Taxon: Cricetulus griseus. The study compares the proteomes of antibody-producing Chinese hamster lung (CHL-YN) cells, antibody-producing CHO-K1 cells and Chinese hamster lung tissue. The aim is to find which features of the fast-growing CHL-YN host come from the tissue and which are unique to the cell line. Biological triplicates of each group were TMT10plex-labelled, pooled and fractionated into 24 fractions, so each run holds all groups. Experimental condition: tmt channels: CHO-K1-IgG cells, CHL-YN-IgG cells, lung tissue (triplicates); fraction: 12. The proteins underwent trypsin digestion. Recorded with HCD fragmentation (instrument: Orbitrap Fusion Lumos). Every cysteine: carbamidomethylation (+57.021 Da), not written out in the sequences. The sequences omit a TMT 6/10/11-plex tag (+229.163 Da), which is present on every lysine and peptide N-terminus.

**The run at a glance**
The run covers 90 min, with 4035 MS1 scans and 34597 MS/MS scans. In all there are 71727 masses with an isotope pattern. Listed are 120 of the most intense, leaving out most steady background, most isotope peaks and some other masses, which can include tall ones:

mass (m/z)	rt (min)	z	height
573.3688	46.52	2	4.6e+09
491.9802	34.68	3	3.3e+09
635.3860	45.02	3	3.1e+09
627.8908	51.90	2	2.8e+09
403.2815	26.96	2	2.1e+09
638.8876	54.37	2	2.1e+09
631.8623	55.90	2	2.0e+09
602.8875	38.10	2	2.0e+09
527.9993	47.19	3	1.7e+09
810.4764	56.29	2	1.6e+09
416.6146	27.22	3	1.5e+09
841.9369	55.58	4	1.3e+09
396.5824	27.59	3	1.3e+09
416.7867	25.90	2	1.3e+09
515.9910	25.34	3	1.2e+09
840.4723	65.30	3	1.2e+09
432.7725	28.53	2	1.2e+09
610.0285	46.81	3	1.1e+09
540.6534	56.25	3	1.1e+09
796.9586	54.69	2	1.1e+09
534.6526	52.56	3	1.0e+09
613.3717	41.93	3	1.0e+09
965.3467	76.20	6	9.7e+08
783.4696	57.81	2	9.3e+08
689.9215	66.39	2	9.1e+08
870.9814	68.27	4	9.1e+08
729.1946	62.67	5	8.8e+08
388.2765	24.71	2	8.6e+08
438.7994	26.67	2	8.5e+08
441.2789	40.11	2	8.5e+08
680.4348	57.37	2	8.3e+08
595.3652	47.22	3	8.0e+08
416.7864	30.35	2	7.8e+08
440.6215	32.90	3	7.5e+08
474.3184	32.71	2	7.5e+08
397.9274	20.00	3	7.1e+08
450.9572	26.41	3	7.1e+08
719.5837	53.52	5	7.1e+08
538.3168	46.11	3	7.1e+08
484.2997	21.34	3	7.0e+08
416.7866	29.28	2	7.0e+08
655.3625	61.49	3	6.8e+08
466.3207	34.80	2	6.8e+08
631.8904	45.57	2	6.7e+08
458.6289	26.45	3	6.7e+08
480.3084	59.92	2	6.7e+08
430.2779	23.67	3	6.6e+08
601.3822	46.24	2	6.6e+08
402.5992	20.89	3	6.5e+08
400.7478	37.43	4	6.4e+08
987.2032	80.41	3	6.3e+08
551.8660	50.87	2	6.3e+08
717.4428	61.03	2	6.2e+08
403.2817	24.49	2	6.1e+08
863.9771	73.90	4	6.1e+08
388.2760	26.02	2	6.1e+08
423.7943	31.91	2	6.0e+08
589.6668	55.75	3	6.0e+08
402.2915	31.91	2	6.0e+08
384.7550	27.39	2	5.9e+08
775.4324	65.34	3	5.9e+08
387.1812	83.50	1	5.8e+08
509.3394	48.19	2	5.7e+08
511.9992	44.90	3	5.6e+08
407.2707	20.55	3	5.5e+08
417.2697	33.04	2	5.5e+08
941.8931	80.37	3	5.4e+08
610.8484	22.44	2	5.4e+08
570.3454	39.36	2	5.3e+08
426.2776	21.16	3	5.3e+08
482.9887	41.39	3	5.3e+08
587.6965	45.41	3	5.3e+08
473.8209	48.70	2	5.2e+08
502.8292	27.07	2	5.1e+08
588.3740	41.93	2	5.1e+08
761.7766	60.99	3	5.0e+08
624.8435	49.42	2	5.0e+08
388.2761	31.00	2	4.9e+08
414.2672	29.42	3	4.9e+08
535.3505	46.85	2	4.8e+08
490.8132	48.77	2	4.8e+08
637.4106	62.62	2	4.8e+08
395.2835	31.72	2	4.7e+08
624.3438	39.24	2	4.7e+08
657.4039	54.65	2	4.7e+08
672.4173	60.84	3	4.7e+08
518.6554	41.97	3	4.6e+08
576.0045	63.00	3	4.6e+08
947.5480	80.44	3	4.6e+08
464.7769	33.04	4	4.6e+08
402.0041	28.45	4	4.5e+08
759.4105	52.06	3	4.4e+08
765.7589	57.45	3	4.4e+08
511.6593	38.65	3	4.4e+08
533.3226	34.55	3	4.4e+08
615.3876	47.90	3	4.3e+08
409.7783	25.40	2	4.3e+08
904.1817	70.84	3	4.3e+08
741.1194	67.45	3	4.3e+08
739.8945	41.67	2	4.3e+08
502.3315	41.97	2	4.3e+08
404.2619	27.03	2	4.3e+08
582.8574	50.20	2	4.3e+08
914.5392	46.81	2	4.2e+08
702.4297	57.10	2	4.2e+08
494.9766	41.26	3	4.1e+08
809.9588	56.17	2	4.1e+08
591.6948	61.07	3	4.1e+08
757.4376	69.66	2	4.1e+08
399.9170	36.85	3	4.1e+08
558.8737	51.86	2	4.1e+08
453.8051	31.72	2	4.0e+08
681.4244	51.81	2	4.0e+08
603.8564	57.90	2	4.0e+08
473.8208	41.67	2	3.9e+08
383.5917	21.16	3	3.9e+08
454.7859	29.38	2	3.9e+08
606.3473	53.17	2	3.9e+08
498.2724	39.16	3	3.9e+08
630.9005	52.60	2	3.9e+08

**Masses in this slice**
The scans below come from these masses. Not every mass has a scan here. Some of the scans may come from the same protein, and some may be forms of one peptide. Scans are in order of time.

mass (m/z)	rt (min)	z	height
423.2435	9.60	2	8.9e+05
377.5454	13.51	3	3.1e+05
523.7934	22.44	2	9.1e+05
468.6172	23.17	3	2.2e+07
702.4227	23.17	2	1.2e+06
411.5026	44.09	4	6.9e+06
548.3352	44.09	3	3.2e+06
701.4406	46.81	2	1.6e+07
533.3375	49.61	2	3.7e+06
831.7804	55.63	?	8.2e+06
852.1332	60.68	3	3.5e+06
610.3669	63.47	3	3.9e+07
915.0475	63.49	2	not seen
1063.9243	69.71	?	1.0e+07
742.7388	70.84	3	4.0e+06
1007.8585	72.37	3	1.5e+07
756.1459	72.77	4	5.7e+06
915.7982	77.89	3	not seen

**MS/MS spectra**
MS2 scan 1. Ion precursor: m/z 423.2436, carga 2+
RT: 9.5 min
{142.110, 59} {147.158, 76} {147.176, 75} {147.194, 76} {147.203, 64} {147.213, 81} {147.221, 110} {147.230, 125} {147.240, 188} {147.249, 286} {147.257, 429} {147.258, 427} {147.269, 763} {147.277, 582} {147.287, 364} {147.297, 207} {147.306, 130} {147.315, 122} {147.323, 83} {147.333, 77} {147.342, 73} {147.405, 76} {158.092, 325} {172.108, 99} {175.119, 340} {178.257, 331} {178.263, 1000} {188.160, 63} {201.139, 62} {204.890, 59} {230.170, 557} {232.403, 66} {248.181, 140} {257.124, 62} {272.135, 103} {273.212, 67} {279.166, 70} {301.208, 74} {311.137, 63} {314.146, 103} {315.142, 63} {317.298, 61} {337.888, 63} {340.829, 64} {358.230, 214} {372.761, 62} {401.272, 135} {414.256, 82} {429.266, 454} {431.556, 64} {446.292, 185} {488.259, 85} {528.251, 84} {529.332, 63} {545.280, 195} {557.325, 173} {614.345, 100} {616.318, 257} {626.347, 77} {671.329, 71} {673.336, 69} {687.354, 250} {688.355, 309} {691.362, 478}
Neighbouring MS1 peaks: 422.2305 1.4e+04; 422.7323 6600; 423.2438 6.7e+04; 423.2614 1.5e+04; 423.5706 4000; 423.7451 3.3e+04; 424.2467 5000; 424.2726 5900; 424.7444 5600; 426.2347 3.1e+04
Marked peaks:
  175.119 y1 +R
  488.259 y5
  545.280 y6 +G
  301.208 b1 +A
  358.230 b2 +G
  429.266 b3 +A
  557.325 b4 +Q
  614.345 b5 +G
  158.092 y1-NH3
  272.135 y3-NH3
  528.251 y6-NH3
  273.212 a1
  401.272 a3
  529.332 a4
  257.124 int(GAQ)
  314.146 int(GAQG)
  230.170 tag ion
Possible sequences:
1) AGAQGGR (near certain, 99%)

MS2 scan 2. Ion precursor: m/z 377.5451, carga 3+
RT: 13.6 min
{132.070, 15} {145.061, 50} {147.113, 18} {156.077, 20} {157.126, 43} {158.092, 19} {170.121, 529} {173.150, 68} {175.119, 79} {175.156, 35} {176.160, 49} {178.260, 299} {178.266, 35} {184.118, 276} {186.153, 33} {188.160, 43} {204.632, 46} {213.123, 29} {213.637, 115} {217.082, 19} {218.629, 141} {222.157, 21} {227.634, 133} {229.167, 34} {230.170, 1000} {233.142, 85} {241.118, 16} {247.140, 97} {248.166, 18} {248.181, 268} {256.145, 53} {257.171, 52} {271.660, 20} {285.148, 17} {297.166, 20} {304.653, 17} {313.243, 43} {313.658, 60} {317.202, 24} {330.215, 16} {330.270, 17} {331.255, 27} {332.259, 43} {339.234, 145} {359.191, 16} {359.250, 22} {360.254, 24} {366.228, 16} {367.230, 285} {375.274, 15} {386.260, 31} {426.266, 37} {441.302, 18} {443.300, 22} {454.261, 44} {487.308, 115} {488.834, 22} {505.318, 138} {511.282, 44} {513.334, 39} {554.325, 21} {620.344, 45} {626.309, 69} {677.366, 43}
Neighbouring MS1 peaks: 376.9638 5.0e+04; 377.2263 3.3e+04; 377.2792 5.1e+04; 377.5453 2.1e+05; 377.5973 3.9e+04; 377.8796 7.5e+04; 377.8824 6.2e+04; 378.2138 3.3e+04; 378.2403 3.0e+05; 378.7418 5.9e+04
Marked peaks: nothing assigned
Possible sequences: unidentified

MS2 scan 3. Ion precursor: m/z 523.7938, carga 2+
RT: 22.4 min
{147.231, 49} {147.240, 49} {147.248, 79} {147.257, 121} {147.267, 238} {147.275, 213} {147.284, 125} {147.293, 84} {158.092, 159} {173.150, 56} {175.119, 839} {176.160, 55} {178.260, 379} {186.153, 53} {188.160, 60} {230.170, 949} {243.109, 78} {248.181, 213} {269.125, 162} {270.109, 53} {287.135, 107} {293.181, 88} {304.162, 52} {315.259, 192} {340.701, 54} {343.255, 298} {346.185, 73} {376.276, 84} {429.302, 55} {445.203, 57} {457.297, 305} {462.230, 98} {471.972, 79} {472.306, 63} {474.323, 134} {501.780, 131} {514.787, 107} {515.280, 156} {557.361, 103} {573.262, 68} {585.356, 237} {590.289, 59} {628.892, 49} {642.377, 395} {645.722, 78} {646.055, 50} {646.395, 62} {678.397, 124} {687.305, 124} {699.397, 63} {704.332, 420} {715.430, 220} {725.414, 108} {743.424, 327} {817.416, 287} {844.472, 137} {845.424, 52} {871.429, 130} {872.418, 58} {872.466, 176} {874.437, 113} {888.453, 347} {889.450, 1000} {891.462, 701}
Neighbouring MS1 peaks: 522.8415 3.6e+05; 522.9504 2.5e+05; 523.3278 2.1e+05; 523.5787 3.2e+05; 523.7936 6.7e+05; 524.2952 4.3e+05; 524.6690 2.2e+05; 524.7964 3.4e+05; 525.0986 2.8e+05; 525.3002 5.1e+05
Marked peaks:
  175.119 y1 +R
  304.162 y2 +E
  462.230 y4 +GT
  590.289 y5 +Q
  704.332 y6 +N
  343.255 b1 +L
  457.297 b2 +N
  585.356 b3 +Q
  642.377 b4 +G
  743.424 b5 +T
  872.466 b6 +E
  158.092 y1-NH3
  287.135 y2-NH3
  445.203 y4-NH3
  573.262 y5-NH3
  687.305 y6-NH3
  725.414 b5-H2O
  315.259 a1
  429.302 a2
  557.361 a3
  715.430 a5
  844.472 a6
  514.787 parent-H2O++
  515.280 parent-NH3++
  230.170 tag ion
Possible sequences:
1) LNQGTER (near certain, 99%)

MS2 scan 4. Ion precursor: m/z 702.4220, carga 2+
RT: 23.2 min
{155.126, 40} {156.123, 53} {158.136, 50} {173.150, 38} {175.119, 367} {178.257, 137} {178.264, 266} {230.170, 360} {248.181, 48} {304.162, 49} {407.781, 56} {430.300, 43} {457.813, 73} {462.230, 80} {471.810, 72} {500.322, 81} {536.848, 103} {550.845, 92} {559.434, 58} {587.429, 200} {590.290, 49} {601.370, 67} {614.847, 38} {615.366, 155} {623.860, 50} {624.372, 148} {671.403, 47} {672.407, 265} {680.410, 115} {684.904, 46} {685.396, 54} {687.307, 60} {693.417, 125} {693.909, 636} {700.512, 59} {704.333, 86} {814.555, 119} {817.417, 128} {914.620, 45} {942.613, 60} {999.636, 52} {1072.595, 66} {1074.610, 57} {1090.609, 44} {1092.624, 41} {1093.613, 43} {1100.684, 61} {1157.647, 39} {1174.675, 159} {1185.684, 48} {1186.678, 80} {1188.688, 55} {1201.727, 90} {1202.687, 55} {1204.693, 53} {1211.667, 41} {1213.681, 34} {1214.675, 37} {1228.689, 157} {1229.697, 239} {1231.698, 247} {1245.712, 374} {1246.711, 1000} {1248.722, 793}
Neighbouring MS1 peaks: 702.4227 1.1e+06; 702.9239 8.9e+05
Against scan 3, this peptide measures about 357.26 Da heavier. Shared peaks include that scan's y1, y2, y4, y5 and y6. Shifted by that mass: scan 3's b1 to 700.512 (b2 here), b2 to 814.555 (b3 here), b3 to 942.613 (b4 here), b4 to 999.636 (b5 here), b5 to 1100.684 (b6 here).
Marked peaks:
  175.119 y1 +R
  304.162 y2 +E
  462.230 y4 +GT
  590.290 y5 +Q
  704.333 y6 +N
  817.417 y7 +L
  587.429 b1 +K
  700.512 b2 +L
  814.555 b3 +N
  942.613 b4 +Q
  471.810 b4++
  999.636 b5 +G
  500.322 b5++
  1100.684 b6 +T
  550.845 b6++
  615.366 b7++ +E
  687.307 y6-NH3
  559.434 a1
  914.620 a4
  693.417 parent-H2O++
  693.909 parent-NH3++
  230.170 tag ion
Possible sequences:
1) KLNQGTER (near certain, 99%)

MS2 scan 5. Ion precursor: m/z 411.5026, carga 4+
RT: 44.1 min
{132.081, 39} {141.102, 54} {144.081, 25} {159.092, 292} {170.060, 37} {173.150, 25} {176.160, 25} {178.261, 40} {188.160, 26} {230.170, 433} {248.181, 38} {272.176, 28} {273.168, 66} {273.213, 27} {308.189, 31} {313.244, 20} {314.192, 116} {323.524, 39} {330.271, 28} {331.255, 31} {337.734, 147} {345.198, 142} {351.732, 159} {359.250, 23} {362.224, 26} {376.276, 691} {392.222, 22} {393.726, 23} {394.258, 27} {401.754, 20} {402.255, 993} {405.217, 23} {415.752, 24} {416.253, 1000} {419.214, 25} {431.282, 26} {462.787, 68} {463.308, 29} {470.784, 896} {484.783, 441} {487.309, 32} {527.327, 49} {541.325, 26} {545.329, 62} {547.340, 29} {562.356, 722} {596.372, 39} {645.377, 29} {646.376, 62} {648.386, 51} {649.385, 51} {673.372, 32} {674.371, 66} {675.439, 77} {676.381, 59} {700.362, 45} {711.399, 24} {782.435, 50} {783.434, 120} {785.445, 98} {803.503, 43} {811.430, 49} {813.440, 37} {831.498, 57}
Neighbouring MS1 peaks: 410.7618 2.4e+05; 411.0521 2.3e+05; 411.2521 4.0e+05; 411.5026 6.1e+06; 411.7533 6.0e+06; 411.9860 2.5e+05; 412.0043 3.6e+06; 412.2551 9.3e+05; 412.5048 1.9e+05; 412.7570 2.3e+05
Marked peaks:
  376.276 y1 +K
  562.356 y2 +W
  675.439 y3 +L
  345.198 b1 +D
  351.732 b2++ +K
  831.498 b3 +E
  416.253 b3++
  484.783 b4++ +H
  323.524 b4+++
  541.325 b5++ +L
  359.250 y1-NH3
  545.329 y2-NH3
  273.168 y2-NH3++
  803.503 a3
  487.309 int(KE)
  159.092 imm(W)
  230.170 tag ion
Possible sequences:
1) DKEHLWK (near certain, 99%)

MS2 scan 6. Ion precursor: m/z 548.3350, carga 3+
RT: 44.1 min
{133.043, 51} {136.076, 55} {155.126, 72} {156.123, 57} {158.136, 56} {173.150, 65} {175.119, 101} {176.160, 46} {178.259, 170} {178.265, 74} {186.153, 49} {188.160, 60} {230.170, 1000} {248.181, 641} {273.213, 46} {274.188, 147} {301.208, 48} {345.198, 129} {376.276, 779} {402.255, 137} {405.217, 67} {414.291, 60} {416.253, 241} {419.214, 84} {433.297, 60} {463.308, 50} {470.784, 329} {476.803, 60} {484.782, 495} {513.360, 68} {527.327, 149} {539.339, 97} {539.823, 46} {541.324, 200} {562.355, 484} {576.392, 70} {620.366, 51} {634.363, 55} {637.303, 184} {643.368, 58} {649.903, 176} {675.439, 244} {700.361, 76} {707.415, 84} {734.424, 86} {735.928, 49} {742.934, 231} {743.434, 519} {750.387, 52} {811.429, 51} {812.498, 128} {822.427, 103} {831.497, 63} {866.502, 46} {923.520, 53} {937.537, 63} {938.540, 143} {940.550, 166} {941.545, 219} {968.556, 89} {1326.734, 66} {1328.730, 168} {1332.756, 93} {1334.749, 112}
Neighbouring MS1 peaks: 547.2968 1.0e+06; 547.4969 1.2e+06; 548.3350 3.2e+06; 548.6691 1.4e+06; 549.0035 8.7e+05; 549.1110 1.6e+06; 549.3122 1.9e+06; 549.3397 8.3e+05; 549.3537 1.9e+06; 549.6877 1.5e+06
The same neutral mass as scan 5, at another charge and at about the same time. The peaks in common include scan 5's b1, b3, b3++, b4++, b5++, y1, y2 and y3.
Marked peaks:
  376.276 y1 +K
  562.355 y2 +W
  675.439 y3 +L
  812.498 y4 +H
  941.545 y5 +E
  649.903 y6++ +K
  345.198 b1 +D
  831.497 b3 +KE
  416.253 b3++
  968.556 b4 +H
  484.782 b4++
  541.324 b5++ +L
  634.363 b6++ +W
  230.170 tag ion
Possible sequences:
1) DKEHLWK (near certain, 99%)

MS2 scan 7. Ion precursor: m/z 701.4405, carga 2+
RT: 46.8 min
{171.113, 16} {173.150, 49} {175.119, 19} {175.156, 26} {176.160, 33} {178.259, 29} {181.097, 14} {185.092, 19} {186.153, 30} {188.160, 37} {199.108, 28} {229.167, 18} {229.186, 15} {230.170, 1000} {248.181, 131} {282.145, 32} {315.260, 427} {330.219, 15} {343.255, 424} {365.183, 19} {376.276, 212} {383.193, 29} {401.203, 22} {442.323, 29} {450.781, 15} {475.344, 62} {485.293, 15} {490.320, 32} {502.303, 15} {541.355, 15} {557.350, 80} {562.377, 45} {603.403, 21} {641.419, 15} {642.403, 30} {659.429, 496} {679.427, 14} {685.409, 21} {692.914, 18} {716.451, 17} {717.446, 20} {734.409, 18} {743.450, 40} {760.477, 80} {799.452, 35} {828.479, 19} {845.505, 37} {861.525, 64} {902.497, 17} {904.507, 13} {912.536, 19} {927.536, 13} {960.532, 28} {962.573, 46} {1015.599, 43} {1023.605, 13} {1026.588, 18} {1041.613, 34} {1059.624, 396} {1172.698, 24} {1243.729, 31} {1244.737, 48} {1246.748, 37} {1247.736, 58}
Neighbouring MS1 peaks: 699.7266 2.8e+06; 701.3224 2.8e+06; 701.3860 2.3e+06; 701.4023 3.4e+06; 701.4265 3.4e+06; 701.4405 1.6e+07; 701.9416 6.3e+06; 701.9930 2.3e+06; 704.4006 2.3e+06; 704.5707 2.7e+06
Marked peaks:
  376.276 y1 +K
  475.344 y2 +V
  562.377 y3 +S
  659.429 y4 +P
  330.219 y4++
  760.477 y5 +T
  861.525 y6 +T
  962.573 y7 +T
  1059.624 y8 +P
  343.255 b1 +I
  541.355 b3 +PT
  642.403 b4 +T
  743.450 b5 +T
  927.536 b7 +PS
  641.419 y4-H2O
  1041.613 y8-H2O
  315.260 a1
  171.113 int(PT-CO)
  181.097 int(PT-H2O)
  185.092 int(PS)
  199.108 int(PT)
  401.203 int(PTTT)
  230.170 tag ion
Possible sequences:
1) IPTTTPSVK (near certain, 99%)
Probable co-eluting peptide: LVDQNLNK (2+, m/z 701.43): b2 442.323, y2 490.320, b3 557.350, y3 603.403, b4 685.409, y4 717.446, b5 799.452, y5 845.505, b6 912.536, y6 960.532

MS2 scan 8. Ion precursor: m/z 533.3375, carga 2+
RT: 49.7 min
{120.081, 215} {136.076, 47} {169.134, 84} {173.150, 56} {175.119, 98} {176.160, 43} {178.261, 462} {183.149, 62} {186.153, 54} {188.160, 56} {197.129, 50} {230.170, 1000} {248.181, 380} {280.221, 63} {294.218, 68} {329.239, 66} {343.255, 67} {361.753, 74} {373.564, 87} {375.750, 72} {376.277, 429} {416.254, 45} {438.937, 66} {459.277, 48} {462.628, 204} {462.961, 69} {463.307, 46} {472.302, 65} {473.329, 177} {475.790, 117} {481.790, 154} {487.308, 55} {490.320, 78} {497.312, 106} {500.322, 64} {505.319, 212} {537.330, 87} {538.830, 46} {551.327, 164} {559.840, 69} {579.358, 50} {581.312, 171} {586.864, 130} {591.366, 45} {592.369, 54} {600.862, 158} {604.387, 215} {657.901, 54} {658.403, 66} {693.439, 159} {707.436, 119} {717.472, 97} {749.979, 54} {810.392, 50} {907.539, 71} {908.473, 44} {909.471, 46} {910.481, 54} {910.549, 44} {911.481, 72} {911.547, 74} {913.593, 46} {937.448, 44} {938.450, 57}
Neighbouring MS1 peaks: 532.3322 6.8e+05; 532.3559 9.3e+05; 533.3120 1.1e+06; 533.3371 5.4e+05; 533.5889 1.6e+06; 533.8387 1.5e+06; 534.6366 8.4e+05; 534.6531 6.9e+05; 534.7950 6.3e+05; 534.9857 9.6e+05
Marked peaks: nothing assigned
Possible sequences: unknown

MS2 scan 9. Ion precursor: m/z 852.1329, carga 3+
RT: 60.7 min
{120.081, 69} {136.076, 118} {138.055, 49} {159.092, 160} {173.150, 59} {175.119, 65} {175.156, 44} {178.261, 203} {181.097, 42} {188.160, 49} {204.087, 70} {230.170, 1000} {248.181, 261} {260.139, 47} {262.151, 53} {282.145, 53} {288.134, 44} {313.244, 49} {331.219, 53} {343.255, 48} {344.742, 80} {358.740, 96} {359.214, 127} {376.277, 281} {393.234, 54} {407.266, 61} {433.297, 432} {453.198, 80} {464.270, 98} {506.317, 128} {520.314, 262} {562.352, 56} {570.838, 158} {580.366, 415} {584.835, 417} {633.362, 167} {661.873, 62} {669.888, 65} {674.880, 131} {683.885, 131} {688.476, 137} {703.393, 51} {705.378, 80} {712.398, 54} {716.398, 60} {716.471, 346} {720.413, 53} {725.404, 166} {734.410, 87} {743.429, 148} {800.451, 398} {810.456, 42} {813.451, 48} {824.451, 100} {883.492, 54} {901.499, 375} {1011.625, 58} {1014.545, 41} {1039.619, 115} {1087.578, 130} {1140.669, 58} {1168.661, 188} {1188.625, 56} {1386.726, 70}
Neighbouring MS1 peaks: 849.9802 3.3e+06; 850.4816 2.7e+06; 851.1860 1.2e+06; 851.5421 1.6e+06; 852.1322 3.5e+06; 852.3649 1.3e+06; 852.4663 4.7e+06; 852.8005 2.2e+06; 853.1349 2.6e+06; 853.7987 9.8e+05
Marked peaks:
  376.277 y1 +K
  433.297 y2 +G
  580.366 y3 +F
  743.429 y4 +Y
  800.451 y5 +G
  901.499 y6 +T
  1087.578 y7 +W
  1188.625 y8 +T
  1386.726 y10 +PT
  359.214 b1 +E
  716.471 b2 +K
  358.740 b2++
  407.266 b3++ +P
  1039.619 b5 +PE
  520.314 b5++
  1168.661 b6 +E
  584.835 b6++
  633.362 b7++ +P
  683.885 b8++ +T
  734.410 b9++ +T
  562.352 y3-H2O
  883.492 y6-H2O
  674.880 b8-H2O++
  725.404 b9-H2O++
  331.219 a1
  688.476 a2
  1011.625 a5
  1140.669 a6
  260.139 int(TW-CO)
  288.134 int(TW)
  453.198 int(PPEE)
  120.081 imm(F)
  136.076 imm(Y)
  159.092 imm(W)
  230.170 tag ion
Possible sequences:
1) EKPPEEPTTWTGYFGK (near certain, 99%)

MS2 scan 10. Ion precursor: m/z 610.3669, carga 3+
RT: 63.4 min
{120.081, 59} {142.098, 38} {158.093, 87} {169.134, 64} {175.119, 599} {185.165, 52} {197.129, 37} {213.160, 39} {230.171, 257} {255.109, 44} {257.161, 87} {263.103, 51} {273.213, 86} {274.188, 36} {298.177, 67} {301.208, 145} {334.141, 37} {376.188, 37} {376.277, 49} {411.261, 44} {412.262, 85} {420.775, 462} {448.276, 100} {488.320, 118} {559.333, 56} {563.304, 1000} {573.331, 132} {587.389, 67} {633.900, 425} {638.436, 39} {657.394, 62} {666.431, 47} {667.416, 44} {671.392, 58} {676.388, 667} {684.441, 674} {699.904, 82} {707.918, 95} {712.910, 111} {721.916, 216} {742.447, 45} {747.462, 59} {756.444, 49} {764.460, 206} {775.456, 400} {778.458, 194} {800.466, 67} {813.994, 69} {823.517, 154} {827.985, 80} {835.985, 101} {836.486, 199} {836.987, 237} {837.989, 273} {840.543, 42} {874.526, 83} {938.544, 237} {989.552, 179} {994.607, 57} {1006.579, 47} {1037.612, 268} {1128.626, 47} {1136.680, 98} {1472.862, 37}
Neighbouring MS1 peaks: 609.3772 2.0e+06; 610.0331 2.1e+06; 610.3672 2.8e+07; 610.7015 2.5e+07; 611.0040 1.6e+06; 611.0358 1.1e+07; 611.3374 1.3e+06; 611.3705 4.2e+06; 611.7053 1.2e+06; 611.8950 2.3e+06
Marked peaks:
  175.119 y1 +R
  274.188 y2 +V
  488.320 y4 +TL
  587.389 y5 +V
  684.441 y6 +P
  840.543 y7 +R
  420.775 y7++
  633.900 y11++
  301.208 b1 +A
  448.276 b2 +F
  563.304 b3 +D
  676.388 b4 +L
  775.456 b5 +V
  874.526 b6 +V
  989.552 b7 +D
  573.331 b8++ +R
  671.392 b10++ +PV
  721.916 b11++ +T
  778.458 b12++ +L
  827.985 b13++ +V
  158.093 y1-NH3
  257.161 y2-NH3
  666.431 y6-H2O
  667.416 y6-NH3
  823.517 y7-NH3
  412.262 y7-NH3++
  938.544 y8-NH3
  1037.612 y9-NH3
  1136.680 y10-NH3
  1128.626 b8-NH3
  712.910 b11-H2O++
  273.213 a1
  747.462 a5
  169.134 int(PV-CO)
  185.165 int(LV-CO)
  197.129 int(PV)
  213.160 int(LV)
  263.103 int(FD)
  298.177 int(PVT)
  376.188 int(FDL)
  411.261 int(PVTL)
  120.081 imm(F)
  230.171 tag ion
Possible sequences:
1) AFDLVVDRPVTLVR (near certain, 99%)

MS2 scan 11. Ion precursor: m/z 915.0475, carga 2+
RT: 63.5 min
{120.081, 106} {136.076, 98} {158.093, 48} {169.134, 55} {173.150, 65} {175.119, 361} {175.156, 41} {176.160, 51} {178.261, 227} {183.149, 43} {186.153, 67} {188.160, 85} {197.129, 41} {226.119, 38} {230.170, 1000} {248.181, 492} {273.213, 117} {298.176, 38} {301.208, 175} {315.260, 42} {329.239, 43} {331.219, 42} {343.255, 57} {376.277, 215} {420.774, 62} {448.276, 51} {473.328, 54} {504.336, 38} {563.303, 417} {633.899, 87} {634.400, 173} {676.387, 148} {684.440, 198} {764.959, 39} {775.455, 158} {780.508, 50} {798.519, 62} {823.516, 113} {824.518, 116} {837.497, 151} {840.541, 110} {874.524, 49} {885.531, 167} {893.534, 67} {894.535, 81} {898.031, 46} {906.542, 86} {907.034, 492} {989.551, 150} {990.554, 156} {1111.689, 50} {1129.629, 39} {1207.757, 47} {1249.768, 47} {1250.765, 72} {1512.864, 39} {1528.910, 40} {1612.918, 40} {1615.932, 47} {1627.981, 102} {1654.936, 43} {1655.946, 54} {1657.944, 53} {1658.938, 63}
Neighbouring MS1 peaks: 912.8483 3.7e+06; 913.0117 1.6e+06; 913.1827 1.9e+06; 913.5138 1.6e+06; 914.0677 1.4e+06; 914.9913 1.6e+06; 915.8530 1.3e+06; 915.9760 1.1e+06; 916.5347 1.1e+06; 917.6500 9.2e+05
The same neutral mass as scan 10, in a different charge state and at about the same time. Shared peaks include that scan's b5, b6, b7, y1, y6, y7, y7++ and y11++.
Marked peaks:
  175.119 y1 +R
  684.440 y6
  840.541 y7 +R
  420.774 y7++
  633.899 y11++
  301.208 b1 +A
  448.276 b2 +F
  563.303 b3 +D
  676.387 b4 +L
  775.455 b5 +V
  874.524 b6 +V
  989.551 b7 +D
  158.093 y1-NH3
  823.516 y7-NH3
  1249.768 y11-NH3
  273.213 a1
  906.542 parent-NH3++
  298.176 int(PVT)
  120.081 imm(F)
  230.170 tag ion
  824.518 y7-NH3 isotope
  990.554 b7 isotope
  1250.765 y11-NH3 isotope
Possible sequences:
1) AFDLVVDRPVTLVR (near certain, 99%)

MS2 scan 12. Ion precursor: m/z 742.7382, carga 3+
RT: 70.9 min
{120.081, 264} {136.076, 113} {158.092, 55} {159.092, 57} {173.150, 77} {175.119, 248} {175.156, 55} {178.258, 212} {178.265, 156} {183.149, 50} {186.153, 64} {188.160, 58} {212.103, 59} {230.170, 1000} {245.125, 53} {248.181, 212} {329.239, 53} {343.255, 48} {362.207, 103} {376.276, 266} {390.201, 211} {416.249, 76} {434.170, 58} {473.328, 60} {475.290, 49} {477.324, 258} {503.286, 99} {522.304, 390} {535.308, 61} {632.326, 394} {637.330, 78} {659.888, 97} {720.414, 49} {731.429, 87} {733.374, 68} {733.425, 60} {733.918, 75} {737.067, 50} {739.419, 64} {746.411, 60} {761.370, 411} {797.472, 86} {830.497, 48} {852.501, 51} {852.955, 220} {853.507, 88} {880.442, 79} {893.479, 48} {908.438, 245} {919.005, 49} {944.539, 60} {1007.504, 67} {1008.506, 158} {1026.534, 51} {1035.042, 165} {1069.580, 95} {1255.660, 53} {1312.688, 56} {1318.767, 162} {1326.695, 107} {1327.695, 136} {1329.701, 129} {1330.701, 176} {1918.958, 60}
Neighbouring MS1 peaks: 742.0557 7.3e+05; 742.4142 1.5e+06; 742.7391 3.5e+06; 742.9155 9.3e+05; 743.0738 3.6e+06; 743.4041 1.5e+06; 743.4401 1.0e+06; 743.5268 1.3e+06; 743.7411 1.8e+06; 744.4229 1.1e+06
Marked peaks:
  175.119 y1 +R
  522.304 y4 +FIS
  637.330 y5 +D
  1318.767 y9
  659.888 y9++
  733.425 y10++ +F
  919.005 y13++ +LEE
  390.201 b1 +C
  503.286 b2 +L
  632.326 b3 +E
  761.370 b4 +E
  908.438 b5 +F
  852.955 b10++
  158.092 y1-NH3
  245.125 y2-NH3
  362.207 a1
  475.290 a2
  733.374 a4
  880.442 a5
  737.067 parent-NH3+++
  797.472 int(PNLKD)
  944.539 int(PNLKDF)
  120.081 imm(F)
  230.170 tag ion
Possible sequences:
1) CLEEFPNLKDFISR (near certain, 99%)

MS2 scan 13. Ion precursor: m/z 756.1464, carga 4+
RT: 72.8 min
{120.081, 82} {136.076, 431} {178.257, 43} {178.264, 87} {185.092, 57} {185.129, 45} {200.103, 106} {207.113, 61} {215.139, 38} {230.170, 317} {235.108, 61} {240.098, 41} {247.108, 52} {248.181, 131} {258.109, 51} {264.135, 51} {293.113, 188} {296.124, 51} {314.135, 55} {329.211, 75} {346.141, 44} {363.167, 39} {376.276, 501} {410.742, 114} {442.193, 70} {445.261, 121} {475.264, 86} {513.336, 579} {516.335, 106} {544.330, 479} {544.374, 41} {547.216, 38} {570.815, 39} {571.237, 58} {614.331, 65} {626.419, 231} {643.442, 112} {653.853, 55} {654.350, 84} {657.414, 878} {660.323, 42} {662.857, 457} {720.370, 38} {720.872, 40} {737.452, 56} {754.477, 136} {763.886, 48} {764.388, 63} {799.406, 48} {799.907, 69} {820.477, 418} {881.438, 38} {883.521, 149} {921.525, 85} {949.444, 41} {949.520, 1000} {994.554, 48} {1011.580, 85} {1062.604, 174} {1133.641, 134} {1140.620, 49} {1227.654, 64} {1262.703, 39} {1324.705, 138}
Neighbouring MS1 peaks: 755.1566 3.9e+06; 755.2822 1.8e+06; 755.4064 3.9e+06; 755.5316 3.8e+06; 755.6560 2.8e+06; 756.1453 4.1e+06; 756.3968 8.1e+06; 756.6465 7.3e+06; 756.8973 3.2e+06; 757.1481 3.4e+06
Marked peaks:
  376.276 y1 +K
  513.336 y2 +H
  626.419 y3 +L
  754.477 y4 +Q
  883.521 y5 +E
  1011.580 y6 +Q
  1140.620 y7 +E
  570.815 y7++
  1227.654 y8 +S
  614.331 y8++
  1324.705 y9 +P
  662.857 y9++
  720.370 y10++ +D
  763.886 y11++ +S
  799.406 y12++ +A
  445.261 b2 +TN
  544.330 b3 +V
  657.414 b4 +L
  820.477 b5 +Y
  949.520 b6 +E
  1062.604 b7 +L
  1133.641 b8 +A
  737.452 y4-NH3
  994.554 y6-NH3
  653.853 y9-H2O++
  654.350 y9-NH3++
  516.335 a3
  921.525 a6
  185.092 int(PS)
  185.129 int(LA)
  200.103 int(AQ)
  207.113 int(YA-CO)
  235.108 int(YA)
  240.098 int(EQ-H2O)
  258.109 int(EQ)
  293.113 int(YE)
  296.124 int(PSE-H2O)
  314.135 int(PSE)
  363.167 int(AQY)
  442.193 int(PSEQ)
  571.237 int(PSEQE)
  136.076 imm(Y)
  230.170 tag ion
  720.872 y10++ isotope
  764.388 y11++ isotope
  799.907 y12++ isotope
Possible sequences:
1) TNVLYELAQYASDPSEQEQLHK (near certain, 99%)

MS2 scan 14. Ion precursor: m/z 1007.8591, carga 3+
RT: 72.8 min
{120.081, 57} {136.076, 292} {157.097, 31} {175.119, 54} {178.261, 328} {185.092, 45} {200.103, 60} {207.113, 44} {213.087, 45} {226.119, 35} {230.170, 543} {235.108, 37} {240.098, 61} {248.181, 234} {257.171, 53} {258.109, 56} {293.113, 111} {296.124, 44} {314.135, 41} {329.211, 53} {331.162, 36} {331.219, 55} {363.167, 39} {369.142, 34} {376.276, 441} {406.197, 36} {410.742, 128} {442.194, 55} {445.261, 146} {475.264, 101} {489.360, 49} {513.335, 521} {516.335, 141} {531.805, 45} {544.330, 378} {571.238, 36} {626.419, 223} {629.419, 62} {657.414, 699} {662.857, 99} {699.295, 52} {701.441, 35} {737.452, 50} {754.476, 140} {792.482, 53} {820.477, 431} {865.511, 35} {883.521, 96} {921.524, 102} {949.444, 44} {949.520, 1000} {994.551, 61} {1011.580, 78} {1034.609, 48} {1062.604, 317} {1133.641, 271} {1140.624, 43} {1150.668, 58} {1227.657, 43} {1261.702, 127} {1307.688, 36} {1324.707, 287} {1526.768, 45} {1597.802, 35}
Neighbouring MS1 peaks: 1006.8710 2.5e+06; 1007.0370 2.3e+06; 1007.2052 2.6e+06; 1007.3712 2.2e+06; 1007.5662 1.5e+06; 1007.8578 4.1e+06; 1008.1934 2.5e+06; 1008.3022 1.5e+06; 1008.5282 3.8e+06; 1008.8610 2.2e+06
Same neutral mass as scan 13, at another charge and at about the same time. Shared peaks include scan 13's y3, y4, y5, y6, y7, y8, y9 and y9++.
Marked peaks:
  376.276 y1 +K
  513.335 y2 +H
  257.171 y2++
  626.419 y3 +L
  754.476 y4 +Q
  883.521 y5 +E
  1011.580 y6 +Q
  1140.624 y7 +E
  1227.657 y8 +S
  1324.707 y9 +P
  662.857 y9++
  1526.768 y11 +SD
  1597.802 y12 +A
  331.219 b1 +T
  445.261 b2 +N
  544.330 b3 +V
  657.414 b4 +L
  820.477 b5 +Y
  949.520 b6 +E
  1062.604 b7 +L
  1133.641 b8 +A
  1261.702 b9 +Q
  737.452 y4-NH3
  865.511 y5-H2O
  994.551 y6-NH3
  1307.688 y9-NH3
  516.335 a3
  629.419 a4
  792.482 a5
  921.524 a6
  1034.609 a7
  157.097 int(PS-CO)
  185.092 int(PS)
  200.103 int(AQ)
  207.113 int(YA-CO)
  213.087 int(DP)
  235.108 int(YA)
  240.098 int(EQ-H2O)
  258.109 int(EQ)
  293.113 int(YE)
  296.124 int(PSE-H2O)
  314.135 int(PSE)
  363.167 int(AQY)
  406.197 int(LYE)
  442.194 int(PSEQ)
  571.238 int(PSEQE)
  699.295 int(PSEQEQ)
  136.076 imm(Y)
  230.170 tag ion
Possible sequences:
1) TNVLYELAQYASDPSEQEQLHK (near certain, 99%)

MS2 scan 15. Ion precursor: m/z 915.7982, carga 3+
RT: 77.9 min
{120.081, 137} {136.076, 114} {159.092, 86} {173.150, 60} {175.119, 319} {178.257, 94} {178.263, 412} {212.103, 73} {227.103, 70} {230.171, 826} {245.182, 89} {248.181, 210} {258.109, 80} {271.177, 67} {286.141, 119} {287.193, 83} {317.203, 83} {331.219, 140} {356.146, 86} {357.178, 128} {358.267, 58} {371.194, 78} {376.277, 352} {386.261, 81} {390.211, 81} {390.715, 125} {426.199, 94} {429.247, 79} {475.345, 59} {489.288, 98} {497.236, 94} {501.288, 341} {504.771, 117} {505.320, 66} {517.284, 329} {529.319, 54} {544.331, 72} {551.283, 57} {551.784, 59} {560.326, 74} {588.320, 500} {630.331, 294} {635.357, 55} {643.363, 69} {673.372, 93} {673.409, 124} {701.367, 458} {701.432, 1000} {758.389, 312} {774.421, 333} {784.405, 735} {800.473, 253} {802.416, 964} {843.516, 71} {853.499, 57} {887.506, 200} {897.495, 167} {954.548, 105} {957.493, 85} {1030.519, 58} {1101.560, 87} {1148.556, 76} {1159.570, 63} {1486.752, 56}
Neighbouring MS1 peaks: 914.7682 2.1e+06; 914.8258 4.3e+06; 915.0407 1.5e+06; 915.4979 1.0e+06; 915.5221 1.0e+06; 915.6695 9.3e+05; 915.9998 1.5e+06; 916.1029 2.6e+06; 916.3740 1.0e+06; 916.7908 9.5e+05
Marked peaks:
  175.119 y1 +R
  390.211 y4 +SAG
  1148.556 y12
  287.193 b1 +G
  643.363 b4 +NLE
  1030.519 b7 +CLN
  1101.560 b8 +A
  230.171 tag ion
Possible sequences:
1) GNLECLNAILMHGIDVATSDSAGR selected as M+2 (toss-up, 60%)
2) SPEASGPELSDAHM(+15.99)TWLNFVRR (long shot, 10%)

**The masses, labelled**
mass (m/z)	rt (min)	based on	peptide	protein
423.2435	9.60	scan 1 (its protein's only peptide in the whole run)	AGAQGGR	Alyref (rests on one peptide)
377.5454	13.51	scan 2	unassigned	-
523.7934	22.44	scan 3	LNQGTER	POR
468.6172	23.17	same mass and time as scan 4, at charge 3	KLNQGTER	POR
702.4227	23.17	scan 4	KLNQGTER	POR
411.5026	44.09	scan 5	DKEHLWK	POR
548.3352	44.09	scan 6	DKEHLWK	POR
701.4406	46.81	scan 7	IPTTTPSVK	POR
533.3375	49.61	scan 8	unassigned	-
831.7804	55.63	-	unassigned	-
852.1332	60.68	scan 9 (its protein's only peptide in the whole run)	EKPPEEPTTWTGYFGK	Wipi2 (rests on one peptide)
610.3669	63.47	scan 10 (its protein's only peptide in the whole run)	AFDLVVDRPVTLVR	Ndufb10 (rests on one peptide)
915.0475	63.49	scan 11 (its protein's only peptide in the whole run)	AFDLVVDRPVTLVR	Ndufb10 (rests on one peptide)
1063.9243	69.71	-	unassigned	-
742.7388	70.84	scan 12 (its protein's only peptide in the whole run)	CLEEFPNLKDFISR	glutathione transferase (A0A061IPJ5) (rests on one peptide)
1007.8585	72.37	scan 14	TNVLYELAQYASDPSEQEQLHK	POR
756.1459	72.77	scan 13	TNVLYELAQYASDPSEQEQLHK	POR
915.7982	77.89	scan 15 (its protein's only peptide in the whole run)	GNLECLNAILMHGIDVATSDSAGR selected as M+2 (uncertain)	Uaca, if the peptide is right (rests on one peptide)

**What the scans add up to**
- Scans 3, 4, 5, 6, 7, 13 and 14: 5 peptides of NADPH--cytochrome P450 reductase (POR, A0A8C2ML29). These scans cover residues 57-65, 291-298, 383-404 and 612-618 of its 678 residues.